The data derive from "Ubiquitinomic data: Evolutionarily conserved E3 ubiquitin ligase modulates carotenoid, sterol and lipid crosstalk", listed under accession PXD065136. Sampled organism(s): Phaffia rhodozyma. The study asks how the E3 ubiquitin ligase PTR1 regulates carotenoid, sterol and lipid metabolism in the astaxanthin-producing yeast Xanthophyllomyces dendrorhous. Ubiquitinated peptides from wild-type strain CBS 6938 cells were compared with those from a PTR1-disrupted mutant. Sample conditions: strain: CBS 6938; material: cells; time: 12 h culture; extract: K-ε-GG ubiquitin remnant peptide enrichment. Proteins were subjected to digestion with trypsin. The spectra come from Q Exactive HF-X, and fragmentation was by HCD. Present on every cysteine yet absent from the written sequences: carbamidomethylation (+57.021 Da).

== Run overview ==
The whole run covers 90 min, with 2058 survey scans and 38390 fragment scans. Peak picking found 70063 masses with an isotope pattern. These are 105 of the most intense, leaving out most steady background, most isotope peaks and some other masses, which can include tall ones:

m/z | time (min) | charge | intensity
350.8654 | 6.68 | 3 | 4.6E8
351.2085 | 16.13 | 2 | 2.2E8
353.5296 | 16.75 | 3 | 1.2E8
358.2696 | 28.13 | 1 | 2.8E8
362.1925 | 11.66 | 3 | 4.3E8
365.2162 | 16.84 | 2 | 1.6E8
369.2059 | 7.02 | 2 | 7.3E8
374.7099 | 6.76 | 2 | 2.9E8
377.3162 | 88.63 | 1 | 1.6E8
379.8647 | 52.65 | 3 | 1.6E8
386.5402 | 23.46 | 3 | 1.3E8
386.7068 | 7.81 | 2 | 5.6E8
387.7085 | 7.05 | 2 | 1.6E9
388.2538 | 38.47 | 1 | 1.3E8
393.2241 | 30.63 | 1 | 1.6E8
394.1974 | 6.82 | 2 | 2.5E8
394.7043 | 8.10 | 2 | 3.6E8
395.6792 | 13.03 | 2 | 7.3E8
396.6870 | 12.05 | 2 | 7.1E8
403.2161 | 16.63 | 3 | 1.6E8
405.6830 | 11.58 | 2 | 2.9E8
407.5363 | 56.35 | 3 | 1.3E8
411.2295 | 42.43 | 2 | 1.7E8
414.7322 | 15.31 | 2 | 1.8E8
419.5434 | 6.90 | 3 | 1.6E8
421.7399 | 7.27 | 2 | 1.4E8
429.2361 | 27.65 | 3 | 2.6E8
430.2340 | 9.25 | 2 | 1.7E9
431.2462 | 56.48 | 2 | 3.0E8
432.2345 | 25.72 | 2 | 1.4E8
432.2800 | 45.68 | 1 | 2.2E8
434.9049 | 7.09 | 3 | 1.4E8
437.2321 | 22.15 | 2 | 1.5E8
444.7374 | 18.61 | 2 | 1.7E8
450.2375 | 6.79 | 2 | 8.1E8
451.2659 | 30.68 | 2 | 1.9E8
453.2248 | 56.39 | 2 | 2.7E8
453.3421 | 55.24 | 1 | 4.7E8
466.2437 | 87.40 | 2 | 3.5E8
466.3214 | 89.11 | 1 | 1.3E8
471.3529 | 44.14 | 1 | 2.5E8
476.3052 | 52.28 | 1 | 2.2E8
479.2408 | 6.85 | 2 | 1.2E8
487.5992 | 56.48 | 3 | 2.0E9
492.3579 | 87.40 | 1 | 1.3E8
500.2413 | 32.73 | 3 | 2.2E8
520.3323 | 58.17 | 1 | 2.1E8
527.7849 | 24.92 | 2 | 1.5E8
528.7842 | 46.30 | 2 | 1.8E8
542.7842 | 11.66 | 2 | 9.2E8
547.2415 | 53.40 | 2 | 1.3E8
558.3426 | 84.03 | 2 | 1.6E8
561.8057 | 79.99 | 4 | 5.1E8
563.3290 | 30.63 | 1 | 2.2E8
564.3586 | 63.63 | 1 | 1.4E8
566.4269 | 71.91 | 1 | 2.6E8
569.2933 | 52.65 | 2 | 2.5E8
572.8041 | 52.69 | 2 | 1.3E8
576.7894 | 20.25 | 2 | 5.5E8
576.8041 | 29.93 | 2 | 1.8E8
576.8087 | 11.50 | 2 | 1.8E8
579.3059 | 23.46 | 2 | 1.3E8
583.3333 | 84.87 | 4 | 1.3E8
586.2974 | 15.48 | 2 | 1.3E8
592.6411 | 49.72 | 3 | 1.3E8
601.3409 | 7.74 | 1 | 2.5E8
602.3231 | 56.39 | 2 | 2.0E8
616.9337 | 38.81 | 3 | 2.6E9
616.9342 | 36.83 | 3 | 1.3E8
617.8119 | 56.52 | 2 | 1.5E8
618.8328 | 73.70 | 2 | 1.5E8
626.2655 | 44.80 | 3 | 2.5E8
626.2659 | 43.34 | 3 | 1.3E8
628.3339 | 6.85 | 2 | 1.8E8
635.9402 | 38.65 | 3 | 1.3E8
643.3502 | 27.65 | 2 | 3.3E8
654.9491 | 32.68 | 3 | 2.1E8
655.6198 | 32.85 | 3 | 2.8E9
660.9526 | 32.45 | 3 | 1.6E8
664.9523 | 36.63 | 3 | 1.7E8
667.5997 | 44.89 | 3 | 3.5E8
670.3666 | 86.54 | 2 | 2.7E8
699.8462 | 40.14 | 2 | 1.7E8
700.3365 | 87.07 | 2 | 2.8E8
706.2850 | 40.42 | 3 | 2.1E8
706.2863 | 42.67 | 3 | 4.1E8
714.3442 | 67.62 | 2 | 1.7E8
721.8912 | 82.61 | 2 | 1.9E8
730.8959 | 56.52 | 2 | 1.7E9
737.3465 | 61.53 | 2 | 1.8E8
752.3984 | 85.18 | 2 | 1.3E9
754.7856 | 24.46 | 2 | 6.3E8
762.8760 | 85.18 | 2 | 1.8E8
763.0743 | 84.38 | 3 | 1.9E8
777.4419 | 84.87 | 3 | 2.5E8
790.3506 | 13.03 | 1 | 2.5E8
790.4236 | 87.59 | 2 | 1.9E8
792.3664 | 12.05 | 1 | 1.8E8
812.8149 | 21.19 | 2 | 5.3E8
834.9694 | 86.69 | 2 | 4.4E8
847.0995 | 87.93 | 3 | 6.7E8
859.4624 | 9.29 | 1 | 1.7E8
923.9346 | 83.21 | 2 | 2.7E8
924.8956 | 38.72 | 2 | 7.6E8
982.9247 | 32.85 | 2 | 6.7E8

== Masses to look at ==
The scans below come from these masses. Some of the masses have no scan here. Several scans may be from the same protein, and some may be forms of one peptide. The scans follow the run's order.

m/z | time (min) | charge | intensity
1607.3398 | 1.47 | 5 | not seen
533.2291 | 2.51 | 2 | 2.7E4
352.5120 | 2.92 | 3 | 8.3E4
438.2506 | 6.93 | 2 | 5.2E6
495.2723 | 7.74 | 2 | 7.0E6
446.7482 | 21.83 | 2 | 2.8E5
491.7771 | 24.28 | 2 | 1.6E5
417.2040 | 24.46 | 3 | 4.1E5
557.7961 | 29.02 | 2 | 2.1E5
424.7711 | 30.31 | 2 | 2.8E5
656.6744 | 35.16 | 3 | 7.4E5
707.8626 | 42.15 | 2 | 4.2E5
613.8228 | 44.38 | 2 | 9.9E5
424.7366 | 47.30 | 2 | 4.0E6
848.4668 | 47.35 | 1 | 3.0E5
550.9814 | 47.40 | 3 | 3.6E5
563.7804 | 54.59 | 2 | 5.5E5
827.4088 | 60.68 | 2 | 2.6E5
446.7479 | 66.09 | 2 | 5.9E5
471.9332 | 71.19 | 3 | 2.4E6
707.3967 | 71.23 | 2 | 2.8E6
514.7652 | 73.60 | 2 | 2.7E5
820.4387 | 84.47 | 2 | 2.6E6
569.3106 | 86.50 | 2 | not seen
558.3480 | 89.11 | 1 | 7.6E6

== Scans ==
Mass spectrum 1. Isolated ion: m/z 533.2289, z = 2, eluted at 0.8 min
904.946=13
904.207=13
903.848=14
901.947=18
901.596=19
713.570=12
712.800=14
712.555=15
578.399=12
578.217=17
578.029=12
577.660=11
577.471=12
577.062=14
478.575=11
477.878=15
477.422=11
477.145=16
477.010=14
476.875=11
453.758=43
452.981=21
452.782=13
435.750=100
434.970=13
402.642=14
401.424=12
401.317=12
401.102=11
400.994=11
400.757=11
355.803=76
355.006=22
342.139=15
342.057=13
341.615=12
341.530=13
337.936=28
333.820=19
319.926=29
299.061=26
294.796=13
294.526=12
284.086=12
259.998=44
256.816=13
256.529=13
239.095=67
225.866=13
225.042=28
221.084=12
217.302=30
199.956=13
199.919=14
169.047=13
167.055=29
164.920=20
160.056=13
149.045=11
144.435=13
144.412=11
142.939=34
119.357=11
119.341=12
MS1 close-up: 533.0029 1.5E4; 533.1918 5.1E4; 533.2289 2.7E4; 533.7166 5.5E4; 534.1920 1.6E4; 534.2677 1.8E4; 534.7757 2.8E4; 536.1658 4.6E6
Proposed peptide: no confident match

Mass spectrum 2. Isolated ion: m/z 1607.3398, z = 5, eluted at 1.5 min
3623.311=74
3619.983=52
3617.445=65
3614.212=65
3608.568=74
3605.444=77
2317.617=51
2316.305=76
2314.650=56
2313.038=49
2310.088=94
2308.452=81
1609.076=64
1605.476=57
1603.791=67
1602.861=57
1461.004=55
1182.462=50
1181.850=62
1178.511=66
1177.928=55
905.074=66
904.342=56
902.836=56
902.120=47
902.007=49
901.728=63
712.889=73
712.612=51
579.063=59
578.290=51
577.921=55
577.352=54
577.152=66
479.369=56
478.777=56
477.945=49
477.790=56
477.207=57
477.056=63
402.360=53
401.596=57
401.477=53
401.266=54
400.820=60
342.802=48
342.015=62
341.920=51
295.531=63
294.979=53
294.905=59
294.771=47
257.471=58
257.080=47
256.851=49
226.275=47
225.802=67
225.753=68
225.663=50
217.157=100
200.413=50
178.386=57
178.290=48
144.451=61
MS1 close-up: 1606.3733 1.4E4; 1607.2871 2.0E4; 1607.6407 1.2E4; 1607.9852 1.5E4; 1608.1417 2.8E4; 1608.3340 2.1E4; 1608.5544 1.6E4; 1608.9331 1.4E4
Proposed peptide: unassigned

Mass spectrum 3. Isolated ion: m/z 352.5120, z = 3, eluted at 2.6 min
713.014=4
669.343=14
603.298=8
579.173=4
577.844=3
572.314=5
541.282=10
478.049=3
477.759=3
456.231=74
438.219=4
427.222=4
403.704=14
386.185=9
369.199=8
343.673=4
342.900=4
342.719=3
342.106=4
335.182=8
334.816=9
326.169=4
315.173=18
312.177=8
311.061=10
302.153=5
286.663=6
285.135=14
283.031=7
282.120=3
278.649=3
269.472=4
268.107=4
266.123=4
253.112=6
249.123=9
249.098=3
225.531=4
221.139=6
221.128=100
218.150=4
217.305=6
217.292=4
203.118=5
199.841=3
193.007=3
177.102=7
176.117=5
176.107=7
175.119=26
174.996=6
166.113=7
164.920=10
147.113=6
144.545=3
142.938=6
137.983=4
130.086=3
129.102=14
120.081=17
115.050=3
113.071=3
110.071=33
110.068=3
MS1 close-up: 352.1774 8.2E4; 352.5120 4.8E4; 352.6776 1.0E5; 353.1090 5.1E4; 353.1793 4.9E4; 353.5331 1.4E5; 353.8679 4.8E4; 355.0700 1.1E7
Proposed peptide: unassigned

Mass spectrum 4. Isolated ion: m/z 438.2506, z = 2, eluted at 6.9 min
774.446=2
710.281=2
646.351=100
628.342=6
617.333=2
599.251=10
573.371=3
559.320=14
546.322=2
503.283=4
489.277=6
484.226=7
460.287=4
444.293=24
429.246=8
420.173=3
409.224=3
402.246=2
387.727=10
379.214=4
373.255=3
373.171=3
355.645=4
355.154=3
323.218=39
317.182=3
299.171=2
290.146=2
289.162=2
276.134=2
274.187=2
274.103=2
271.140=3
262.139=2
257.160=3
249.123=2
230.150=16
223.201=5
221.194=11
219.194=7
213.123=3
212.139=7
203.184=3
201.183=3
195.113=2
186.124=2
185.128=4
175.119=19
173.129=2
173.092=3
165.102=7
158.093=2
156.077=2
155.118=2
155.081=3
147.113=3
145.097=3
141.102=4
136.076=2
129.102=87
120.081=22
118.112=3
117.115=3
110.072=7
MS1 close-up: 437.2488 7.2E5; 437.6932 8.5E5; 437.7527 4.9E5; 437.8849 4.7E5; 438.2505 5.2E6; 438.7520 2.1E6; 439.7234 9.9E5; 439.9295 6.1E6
Proposed peptide: TKSDAVVR 99%
Fragment assignments:
646.351: y6
444.293: y4
175.119: y1
230.150: b2
559.320: y5
387.727: y7++
429.246: prec-H2O++
212.139: b2-H2O
628.342: y6-H2O
379.214: y7-NH3++
373.171: internal-SDAV
257.160: y2-NH3
317.182: b3
213.123: b2-NH3
373.255: y3
299.171: b3-H2O
158.093: y1-NH3
274.103: internal-SDA
774.446: y7
274.187: y2

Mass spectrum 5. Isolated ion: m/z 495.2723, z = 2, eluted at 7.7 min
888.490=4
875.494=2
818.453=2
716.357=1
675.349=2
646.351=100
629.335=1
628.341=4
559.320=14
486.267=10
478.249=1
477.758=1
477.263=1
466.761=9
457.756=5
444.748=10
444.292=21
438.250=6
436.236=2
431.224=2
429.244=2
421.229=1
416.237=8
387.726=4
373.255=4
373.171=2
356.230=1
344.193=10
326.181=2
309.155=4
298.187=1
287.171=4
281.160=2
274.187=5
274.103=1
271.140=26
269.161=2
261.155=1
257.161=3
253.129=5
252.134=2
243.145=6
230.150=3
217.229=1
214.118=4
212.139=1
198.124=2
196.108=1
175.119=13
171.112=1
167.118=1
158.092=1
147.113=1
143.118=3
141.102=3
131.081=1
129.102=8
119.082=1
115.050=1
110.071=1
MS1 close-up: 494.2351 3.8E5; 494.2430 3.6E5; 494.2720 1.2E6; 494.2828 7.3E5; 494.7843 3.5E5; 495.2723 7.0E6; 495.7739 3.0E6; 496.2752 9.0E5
Relative to scan 4, this peptide measures about 114.04 Da heavier. Shared peaks include scan 4's y1, y2, y3, y4, y5 and y6. Shifted by that mass, divided by the ion's charge: scan 4's b2 to 344.193, b3 to 431.224, y7 to 888.490, y7++ to 444.748.
Proposed peptide: TK[GG]SDAVVR 99%
Fragment assignments:
646.351: y6
444.292: y4
559.320: y5
175.119: y1
486.267: prec-H2O++
444.748: y7++
344.193: b2
274.187: y2
888.490: y7
373.255: y3
628.341: y6-H2O
257.161: y2-NH3
143.118: internal-AV-CO
431.224: b3
373.171: internal-SDAV
436.236: y7-NH3++
326.181: b2-H2O
171.112: internal-AV
158.092: y1-NH3
716.357: b6
274.103: internal-SDA
356.230: y3-NH3

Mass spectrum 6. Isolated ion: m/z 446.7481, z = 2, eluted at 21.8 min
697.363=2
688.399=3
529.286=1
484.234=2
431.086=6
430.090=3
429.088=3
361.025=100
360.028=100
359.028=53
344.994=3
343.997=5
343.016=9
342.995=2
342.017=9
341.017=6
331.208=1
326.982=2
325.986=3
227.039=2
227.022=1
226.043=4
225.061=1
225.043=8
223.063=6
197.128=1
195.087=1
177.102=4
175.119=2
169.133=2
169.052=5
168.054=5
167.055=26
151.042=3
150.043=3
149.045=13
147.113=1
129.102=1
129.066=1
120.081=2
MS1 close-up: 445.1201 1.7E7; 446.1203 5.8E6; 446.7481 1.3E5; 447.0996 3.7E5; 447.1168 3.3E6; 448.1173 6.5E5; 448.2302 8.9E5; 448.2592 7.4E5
Proposed peptide: GFGEK[GG]LK 30%
Fragment assignments:
177.102: a2
688.399: y5
120.081: immonium F
147.113: y1
129.102: y1-H2O

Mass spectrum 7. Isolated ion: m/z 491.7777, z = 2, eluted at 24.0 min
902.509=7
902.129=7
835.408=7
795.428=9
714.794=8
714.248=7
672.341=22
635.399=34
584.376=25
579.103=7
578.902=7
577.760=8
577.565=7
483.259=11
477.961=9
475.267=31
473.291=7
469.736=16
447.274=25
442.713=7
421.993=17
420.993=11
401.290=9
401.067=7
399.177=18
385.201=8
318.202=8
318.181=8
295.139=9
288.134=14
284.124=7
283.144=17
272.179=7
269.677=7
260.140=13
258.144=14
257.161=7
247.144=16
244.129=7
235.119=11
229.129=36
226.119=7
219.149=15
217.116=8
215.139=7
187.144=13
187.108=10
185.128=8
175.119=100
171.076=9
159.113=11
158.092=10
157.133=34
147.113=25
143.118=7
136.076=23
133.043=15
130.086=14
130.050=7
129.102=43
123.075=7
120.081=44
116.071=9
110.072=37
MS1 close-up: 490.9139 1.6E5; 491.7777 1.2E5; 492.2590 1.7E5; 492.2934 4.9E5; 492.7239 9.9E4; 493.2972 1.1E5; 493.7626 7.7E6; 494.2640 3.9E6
Proposed peptide: FNHPVIQK 85%
Fragment assignments:
120.081: immonium F
129.102: y1-H2O
110.072: immonium H
147.113: y1
584.376: y5
399.177: b3
130.086: y1-NH3
258.144: y2-NH3
483.259: prec-NH3++
257.161: y2-H2O

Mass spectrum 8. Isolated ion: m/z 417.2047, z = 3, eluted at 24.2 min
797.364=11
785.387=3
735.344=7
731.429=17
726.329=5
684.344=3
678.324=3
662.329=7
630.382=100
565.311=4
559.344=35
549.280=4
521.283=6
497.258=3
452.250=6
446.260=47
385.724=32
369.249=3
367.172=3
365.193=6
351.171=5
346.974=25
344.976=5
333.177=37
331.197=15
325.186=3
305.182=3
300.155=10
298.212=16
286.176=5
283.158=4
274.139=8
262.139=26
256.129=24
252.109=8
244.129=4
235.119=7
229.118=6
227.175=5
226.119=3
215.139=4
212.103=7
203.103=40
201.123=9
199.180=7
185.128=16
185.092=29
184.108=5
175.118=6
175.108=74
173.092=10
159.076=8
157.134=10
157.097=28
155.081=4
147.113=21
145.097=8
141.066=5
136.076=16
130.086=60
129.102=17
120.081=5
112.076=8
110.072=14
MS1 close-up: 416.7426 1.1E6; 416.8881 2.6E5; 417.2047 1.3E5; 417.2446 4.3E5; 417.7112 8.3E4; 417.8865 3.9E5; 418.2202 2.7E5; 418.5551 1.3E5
Proposed peptide: SAHAMATQFGTK 90%
Fragment assignments:
130.086: y1-NH3
147.113: y1
129.102: y1-H2O
110.072: immonium H
159.076: b2
452.250: y4
120.081: immonium F
141.066: b2-H2O
367.172: b4
305.182: y3
Probably mixed in: TTAILADK, 2+, precursor 416.74. Ions: b2 203.103, y2 262.139, b3 274.139, y3 333.177, y4 446.260, y5 559.344, y6 630.382, y7 731.429

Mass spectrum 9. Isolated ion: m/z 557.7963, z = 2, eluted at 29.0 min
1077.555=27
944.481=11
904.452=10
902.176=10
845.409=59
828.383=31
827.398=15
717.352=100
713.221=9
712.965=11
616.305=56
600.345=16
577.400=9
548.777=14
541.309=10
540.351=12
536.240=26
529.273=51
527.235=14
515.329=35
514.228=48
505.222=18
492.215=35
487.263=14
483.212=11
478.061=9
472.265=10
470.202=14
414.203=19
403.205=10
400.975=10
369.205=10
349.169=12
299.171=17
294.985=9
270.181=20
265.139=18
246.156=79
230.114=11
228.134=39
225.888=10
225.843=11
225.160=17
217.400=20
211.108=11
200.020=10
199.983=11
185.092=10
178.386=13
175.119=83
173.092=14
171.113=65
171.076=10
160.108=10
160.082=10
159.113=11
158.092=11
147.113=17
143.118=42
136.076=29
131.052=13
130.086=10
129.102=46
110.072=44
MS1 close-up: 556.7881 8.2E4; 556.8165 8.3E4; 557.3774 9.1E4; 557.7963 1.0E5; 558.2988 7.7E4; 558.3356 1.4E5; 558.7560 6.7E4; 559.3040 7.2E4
Proposed peptide: GLVQTSPADAR 99%
Fragment assignments:
717.352: y7
175.119: y1
246.156: y2
171.113: b2
845.409: y8
616.305: y6
529.273: y5
143.118: a2
228.134: internal-VQ
828.383: y8-NH3
270.181: b3
265.139: y5++
827.398: y8-H2O
158.092: y1-NH3
230.114: internal-QT
944.481: y9
185.092: internal-SP

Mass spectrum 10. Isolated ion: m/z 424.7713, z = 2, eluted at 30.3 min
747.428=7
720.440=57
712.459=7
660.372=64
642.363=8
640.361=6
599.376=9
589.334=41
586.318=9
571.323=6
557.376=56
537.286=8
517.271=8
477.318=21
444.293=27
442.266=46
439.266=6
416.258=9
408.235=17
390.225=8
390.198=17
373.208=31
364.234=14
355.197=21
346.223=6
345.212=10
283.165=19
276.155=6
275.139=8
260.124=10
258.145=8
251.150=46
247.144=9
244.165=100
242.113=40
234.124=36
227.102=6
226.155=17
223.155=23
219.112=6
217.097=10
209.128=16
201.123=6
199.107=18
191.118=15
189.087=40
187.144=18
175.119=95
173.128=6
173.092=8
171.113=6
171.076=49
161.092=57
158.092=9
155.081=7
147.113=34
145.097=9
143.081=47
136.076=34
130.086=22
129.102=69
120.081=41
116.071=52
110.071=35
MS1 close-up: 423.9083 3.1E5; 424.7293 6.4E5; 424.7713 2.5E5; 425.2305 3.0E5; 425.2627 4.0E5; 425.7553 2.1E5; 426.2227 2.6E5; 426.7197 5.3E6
Proposed peptide: KYIGVLR 98%
Fragment assignments:
175.119: y1
720.440: y6
557.376: y5
136.076: immonium Y
444.293: y4
158.092: y1-NH3
416.258: prec-NH3++
275.139: b2-NH3
Probably mixed in: STAFPTPK, 2+, precursor 424.73. Ions: y1 147.113, b2 189.087, y2 244.165, b3 260.124, y3 345.212, y4 442.266, y5 589.334, y6 660.372

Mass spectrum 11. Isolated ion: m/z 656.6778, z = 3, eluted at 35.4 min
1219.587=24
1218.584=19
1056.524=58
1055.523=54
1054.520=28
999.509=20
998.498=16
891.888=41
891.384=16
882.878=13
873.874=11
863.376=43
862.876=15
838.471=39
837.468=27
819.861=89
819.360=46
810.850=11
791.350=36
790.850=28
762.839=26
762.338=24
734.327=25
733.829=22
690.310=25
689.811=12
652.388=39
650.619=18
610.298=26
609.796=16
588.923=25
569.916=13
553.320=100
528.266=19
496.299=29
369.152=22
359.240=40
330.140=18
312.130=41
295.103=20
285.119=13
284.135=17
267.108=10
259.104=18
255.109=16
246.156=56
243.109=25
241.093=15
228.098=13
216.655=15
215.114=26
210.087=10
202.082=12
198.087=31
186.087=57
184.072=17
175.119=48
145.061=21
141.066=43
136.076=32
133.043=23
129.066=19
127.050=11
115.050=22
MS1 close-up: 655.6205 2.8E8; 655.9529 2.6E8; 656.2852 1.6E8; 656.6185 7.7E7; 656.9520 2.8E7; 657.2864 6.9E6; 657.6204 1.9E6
Proposed peptide: no reliable match
Seems to contain ions of: GGAGSGGGSCYGCGQVGHLAR, 3+, precursor 655.62. Ions: b2 115.050, y1 175.119, b3 186.087, b4 243.109, y2 246.156, b5 330.140, y3 359.240, y4 496.299, y5 553.320, y6 652.388, y8 837.468, y10 1054.520

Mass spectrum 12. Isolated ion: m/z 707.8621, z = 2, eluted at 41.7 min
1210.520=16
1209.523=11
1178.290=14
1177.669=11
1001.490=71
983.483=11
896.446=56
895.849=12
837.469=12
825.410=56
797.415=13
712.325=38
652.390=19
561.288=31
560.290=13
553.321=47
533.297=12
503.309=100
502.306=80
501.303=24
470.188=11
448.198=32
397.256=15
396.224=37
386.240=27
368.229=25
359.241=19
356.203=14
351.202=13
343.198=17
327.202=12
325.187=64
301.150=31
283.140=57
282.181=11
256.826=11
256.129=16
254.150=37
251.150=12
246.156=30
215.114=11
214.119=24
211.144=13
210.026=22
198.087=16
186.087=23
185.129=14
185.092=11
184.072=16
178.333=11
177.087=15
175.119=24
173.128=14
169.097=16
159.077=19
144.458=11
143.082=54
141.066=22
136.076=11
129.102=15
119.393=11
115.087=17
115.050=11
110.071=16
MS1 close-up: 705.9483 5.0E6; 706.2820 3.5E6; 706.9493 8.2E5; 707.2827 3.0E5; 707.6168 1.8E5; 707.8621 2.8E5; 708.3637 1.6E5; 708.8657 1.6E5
Proposed peptide: unassigned

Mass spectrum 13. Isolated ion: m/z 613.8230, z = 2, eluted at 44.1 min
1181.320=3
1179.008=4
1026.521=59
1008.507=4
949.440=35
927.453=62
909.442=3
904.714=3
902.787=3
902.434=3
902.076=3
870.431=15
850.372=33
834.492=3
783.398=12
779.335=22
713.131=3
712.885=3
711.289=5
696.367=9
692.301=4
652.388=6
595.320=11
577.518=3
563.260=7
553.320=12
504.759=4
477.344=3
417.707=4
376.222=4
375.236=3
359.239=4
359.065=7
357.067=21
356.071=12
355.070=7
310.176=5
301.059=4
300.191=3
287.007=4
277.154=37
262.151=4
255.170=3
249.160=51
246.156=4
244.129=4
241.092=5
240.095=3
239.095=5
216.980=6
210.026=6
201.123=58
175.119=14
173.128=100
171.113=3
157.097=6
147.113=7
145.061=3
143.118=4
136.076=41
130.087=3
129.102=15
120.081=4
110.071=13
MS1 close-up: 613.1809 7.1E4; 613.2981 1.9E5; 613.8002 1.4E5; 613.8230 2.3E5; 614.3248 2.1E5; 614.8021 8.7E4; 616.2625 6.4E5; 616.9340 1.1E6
Proposed peptide: TVVGSSTGYLSR 99%
Fragment assignments:
173.128: a2
927.453: y9
1026.521: y10
201.123: b2
136.076: immonium Y
129.102: internal-VG-CO
870.431: y8
175.119: y1
783.398: y7
595.320: y5
696.367: y6
157.097: internal-VG
504.759: y10-H2O++
1008.507: y10-H2O
244.129: internal-VGS
262.151: y2
145.061: internal-GS
375.236: y3
300.191: b3
909.442: y9-H2O
Probably mixed in: YLVASEQMER, 2+, precursor 613.30. Ions: b2 277.154, b3 376.222, y4 563.260, y5 692.301, y6 779.335, y7 850.372, y8 949.440

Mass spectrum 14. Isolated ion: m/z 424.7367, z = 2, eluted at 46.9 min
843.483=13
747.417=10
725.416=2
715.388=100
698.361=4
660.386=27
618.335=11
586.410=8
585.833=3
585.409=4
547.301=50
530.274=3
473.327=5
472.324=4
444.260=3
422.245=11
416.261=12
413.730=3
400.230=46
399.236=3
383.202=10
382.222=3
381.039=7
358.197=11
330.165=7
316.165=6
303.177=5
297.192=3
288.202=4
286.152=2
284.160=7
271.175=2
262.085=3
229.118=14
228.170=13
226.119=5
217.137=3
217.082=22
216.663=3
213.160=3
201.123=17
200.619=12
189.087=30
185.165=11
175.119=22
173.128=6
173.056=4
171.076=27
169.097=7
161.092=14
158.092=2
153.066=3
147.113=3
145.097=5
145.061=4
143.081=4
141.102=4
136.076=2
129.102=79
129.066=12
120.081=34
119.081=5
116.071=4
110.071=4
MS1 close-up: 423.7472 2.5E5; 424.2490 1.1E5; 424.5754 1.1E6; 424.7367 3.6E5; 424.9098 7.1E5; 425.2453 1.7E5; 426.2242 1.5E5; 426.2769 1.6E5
Proposed peptide: TSIMQLR 99%
Fragment assignments:
547.301: y4
189.087: b2
171.076: b2-H2O
660.386: y5
175.119: y1
161.092: a2
416.261: y3
747.417: y6
284.160: b3-H2O
288.202: y2
530.274: y4-NH3
399.236: y3-NH3
271.175: y2-NH3
158.092: y1-NH3

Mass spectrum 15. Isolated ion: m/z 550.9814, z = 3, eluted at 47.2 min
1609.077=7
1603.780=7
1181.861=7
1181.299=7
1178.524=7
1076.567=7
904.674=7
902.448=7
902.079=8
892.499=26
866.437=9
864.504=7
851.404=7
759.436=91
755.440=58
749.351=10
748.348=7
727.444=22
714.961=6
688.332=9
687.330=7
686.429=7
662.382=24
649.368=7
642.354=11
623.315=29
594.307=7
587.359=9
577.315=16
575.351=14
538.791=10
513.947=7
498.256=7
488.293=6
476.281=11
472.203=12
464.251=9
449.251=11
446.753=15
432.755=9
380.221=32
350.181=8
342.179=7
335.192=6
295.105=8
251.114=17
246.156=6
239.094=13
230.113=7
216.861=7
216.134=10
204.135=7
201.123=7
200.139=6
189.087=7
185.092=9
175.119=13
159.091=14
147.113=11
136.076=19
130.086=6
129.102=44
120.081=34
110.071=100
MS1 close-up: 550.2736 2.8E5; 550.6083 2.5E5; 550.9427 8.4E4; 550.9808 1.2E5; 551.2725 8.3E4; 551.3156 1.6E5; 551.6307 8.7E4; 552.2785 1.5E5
Proposed peptide: TRLPSSLHPSVISTR 99%
Fragment assignments:
110.071: immonium H
759.436: y7
755.440: b7
380.221: y7++
892.499: b8
662.382: y6
727.444: a7
446.753: b8++
575.351: y5
175.119: y1
642.354: b6
476.281: y4
538.791: b10++
185.092: internal-PS
864.504: a8
201.123: internal-SL
189.087: internal-ST

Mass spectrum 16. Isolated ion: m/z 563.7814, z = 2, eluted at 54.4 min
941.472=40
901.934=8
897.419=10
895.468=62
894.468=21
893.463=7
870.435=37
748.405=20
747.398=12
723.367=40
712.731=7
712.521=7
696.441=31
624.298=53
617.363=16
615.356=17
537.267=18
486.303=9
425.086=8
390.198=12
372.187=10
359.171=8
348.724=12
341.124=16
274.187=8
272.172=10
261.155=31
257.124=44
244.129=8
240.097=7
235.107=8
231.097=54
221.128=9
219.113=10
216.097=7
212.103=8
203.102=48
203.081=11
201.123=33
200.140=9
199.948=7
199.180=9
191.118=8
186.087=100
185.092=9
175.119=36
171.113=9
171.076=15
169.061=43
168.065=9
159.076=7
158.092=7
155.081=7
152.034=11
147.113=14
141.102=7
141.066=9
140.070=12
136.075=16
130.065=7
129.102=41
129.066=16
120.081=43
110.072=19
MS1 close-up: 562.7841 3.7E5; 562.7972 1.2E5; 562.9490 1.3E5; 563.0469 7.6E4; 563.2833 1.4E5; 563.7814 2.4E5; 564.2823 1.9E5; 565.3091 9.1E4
Proposed peptide: GQAFVSFENK 99%
Fragment assignments:
186.087: b2
624.298: y5
257.124: b3
169.061: b2-NH3
120.081: immonium F
129.102: y1-H2O
941.472: y8
723.367: y6
870.435: y7
261.155: y2
537.267: y4
147.113: y1
390.198: y3
219.113: internal-AF
372.187: y3-H2O
235.107: internal-SF
191.118: internal-AF-CO
244.129: y2-NH3
240.097: b3-NH3
158.092: a2

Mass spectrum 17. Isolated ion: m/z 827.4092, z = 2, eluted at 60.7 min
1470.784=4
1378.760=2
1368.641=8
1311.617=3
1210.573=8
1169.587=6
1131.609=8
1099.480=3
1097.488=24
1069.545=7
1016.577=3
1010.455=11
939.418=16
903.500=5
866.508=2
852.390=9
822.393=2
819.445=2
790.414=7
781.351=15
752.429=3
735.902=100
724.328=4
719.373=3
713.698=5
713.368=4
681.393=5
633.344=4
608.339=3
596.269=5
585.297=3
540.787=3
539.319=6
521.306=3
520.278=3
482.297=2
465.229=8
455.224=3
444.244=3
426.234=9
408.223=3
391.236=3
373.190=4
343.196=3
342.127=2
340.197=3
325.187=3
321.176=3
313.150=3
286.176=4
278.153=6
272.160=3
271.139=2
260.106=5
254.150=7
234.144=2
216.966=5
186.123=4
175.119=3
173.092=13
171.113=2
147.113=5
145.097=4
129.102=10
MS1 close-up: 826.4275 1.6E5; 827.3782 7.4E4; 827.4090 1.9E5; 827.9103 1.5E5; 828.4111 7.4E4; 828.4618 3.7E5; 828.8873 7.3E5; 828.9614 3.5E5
Proposed peptide: TALGTLSASAGGAMGSSSK 99%
Fragment assignments:
1097.488: y13
939.418: y11
781.351: y9
173.092: b2
1010.455: y12
129.102: y1-H2O
426.234: b5-H2O
852.390: y10
465.229: y5
1210.573: y14
1368.641: y16
254.150: internal-LGT-H2O
539.319: b6-H2O
596.269: y6
147.113: y1
260.106: internal-GAM
145.097: a2
286.176: b3
724.328: y8
272.160: internal-LGT
444.244: b5
343.196: b4
325.187: b4-H2O
321.176: y3
1311.617: y15
234.144: y2

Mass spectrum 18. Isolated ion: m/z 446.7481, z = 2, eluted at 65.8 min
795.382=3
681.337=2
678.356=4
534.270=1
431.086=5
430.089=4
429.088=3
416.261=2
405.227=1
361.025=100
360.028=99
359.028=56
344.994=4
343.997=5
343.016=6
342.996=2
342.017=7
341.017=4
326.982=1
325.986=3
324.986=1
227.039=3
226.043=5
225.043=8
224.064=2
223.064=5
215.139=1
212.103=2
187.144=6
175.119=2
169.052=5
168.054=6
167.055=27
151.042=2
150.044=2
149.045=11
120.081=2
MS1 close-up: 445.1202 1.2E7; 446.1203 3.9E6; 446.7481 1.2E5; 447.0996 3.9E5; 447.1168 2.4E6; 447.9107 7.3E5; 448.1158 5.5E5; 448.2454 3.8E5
Proposed peptide: TLFDLQR 80%
Fragment assignments:
187.144: a2
678.356: y5
120.081: immonium F
175.119: y1
416.261: y3
215.139: b2

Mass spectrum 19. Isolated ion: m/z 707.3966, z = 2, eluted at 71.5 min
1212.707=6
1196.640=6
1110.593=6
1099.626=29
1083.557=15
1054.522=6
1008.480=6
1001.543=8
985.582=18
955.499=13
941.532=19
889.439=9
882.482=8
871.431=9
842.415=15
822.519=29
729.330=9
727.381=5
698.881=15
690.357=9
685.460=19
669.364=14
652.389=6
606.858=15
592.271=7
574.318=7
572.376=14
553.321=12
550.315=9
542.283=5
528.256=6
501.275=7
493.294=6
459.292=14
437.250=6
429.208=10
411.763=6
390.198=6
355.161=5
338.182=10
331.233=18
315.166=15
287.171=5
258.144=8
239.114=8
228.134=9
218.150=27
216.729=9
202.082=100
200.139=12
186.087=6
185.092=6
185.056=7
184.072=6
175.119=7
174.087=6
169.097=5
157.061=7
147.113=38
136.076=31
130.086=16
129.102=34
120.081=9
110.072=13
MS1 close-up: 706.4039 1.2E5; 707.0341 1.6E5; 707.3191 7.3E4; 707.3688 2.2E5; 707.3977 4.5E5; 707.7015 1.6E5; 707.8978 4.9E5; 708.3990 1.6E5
Proposed peptide: SNINYHLLQLAK 99%
Fragment assignments:
202.082: b2
147.113: y1
129.102: y1-H2O
136.076: immonium Y
822.519: y7
1099.626: y9
218.150: y2
685.460: y6
331.233: y3
985.582: y8
130.086: y1-NH3
1083.557: b9
698.881: prec-NH3++
315.166: b3
842.415: b7
606.858: y10++
459.292: y4
572.376: y5
955.499: b8
110.072: immonium H
200.139: y2-H2O
429.208: b4
228.134: internal-NI
729.330: b6
550.315: y9++
592.271: b5
185.056: b2-NH3
1196.640: b10
411.763: y7++
493.294: y8++
174.087: a2
1212.707: y10
528.256: internal-INYH
184.072: b2-H2O
287.171: a3
542.283: b9++

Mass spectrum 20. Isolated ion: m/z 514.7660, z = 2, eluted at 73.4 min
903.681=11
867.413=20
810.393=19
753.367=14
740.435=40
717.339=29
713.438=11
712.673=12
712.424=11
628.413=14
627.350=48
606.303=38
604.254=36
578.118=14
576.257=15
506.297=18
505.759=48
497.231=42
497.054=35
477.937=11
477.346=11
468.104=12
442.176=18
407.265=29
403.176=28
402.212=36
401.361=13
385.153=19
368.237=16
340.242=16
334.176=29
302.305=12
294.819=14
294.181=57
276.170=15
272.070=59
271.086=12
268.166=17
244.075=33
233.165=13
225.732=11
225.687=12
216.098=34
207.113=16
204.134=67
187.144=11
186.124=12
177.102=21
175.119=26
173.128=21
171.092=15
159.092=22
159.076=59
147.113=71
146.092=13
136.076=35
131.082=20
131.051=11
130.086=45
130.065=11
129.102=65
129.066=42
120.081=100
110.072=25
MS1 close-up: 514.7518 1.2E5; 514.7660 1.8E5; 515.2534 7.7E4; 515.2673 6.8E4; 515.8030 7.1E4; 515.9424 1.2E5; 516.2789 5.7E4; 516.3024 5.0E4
Proposed peptide: QCLGYLFK 99%
Fragment assignments:
120.081: immonium F
147.113: y1
129.102: y1-H2O
272.070: b2-NH3
294.181: y2
505.759: prec-H2O++
627.350: y5
130.086: y1-NH3
740.435: y6
604.254: b5-H2O
136.076: immonium Y
407.265: y3
717.339: b6-H2O
334.176: internal-LGY
385.153: b3-NH3
442.176: b4-NH3
276.170: y2-H2O
271.086: b2-H2O

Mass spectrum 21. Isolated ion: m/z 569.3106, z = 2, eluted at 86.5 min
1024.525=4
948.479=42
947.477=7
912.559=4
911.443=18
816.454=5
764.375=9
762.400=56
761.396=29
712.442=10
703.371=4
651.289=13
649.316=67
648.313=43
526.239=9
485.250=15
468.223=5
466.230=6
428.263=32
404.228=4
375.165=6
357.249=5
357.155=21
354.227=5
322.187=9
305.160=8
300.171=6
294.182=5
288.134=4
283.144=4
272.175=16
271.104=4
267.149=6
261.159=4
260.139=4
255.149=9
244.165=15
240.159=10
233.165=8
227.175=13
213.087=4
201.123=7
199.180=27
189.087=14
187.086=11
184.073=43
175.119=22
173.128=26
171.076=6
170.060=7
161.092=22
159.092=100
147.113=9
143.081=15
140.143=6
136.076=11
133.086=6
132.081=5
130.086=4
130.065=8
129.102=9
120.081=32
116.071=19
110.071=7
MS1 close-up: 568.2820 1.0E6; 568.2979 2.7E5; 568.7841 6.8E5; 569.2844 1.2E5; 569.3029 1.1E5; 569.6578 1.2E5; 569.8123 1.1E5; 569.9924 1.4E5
Proposed peptide: ILFISCWAK 99%
Fragment assignments:
159.092: immonium W
120.081: immonium F
199.180: a2
911.443: y7
651.289: y5
227.175: b2
129.102: y1-H2O
147.113: y1
764.375: y6
201.123: y2-NH3
130.086: y1-NH3
1024.525: y8
404.228: y3
Probably mixed in: STWLYYFR, 2+, precursor 568.28. Ions: y1 175.119, b2 189.087, y2 322.187, b3 375.165, y3 485.250, y4 648.313, y5 761.396, y6 947.477

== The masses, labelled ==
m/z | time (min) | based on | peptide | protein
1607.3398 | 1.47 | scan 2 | unassigned | -
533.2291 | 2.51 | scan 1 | unassigned | -
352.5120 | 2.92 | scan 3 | unassigned | -
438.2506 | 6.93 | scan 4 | TKSDAVVR | Rna-binding domain-containing protein (A0A0F7SUY5)
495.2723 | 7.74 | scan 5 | TK[GG]SDAVVR | Rna-binding domain-containing protein (A0A0F7SUY5)
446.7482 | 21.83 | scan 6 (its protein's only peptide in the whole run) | GFGEK[GG]LK (only a guess) | WW domain-containing protein (A0A0F7SMF0), if the peptide is right (rests on one peptide)
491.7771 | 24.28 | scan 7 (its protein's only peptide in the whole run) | FNHPVIQK | Aldo/keto reductase family proteins (A0A0F7SQ73) (rests on one peptide)
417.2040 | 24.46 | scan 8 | SAHAMATQFGTK | Protein kinase (A0A0F7SKL6)
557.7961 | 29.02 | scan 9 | GLVQTSPADAR | mRNA cleavage and polyadenylation factor I complex, subunit RNA15 (A0A0F7SMP6)
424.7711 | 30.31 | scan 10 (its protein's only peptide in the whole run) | KYIGVLR | LSM1 (rests on one peptide)
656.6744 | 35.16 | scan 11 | unassigned | -
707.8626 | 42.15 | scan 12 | unassigned | -
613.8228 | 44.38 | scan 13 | TVVGSSTGYLSR | Protein kinase (A0A0F7SKL6)
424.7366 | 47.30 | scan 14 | TSIMQLR | mRNA cleavage and polyadenylation factor I complex, subunit RNA15 (A0A0F7SMP6)
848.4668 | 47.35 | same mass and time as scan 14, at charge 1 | TSIMQLR | mRNA cleavage and polyadenylation factor I complex, subunit RNA15 (A0A0F7SMP6)
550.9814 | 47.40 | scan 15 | TRLPSSLHPSVISTR | Protein kinase (A0A0F7SKL6)
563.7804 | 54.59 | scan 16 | GQAFVSFENK | Rna-binding domain-containing protein (A0A0F7SUY5)
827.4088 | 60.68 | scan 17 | TALGTLSASAGGAMGSSSK | Protein kinase (A0A0F7SKL6)
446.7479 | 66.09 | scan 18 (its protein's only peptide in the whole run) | TLFDLQR (uncertain) | DASH complex subunit DUO1 (A0A0F7SL57), if the peptide is right (rests on one peptide)
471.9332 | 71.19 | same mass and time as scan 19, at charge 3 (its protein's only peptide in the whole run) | SNINYHLLQLAK | 37S ribosomal protein mrp10, mitochondrial (A0A0F7SW62) (rests on one peptide)
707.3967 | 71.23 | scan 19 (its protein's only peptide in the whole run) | SNINYHLLQLAK | 37S ribosomal protein mrp10, mitochondrial (A0A0F7SW62) (rests on one peptide)
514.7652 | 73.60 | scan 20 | QCLGYLFK | Rna-binding domain-containing protein (A0A0F7SUY5)
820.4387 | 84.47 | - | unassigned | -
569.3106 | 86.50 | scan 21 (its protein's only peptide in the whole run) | ILFISCWAK | Mod5 protein sorting/negative effector of RNA Pol III synthesis (A0A0F7SQ74) (rests on one peptide)
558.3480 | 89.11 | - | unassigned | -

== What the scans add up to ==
- Scans 4, 5, 16 and 20: 3 peptides of Rna-binding domain-containing protein (A0A0F7SUY5, Phaffia rhodozyma). These scans cover residues 134-141, 159-168 and 195-202 of its 360 residues.
- Scans 8, 13, 15 and 17: 4 peptides of Protein kinase (A0A0F7SKL6, Phaffia rhodozyma). These scans cover residues 46-57, 260-278, 439-450 and 1074-1088 of its 1347 residues.
- Scans 9 and 14: 2 peptides of mRNA cleavage and polyadenylation factor I complex, subunit RNA15 (A0A0F7SMP6, Phaffia rhodozyma). These scans cover residues 146-156 and 331-337 of its 343 residues.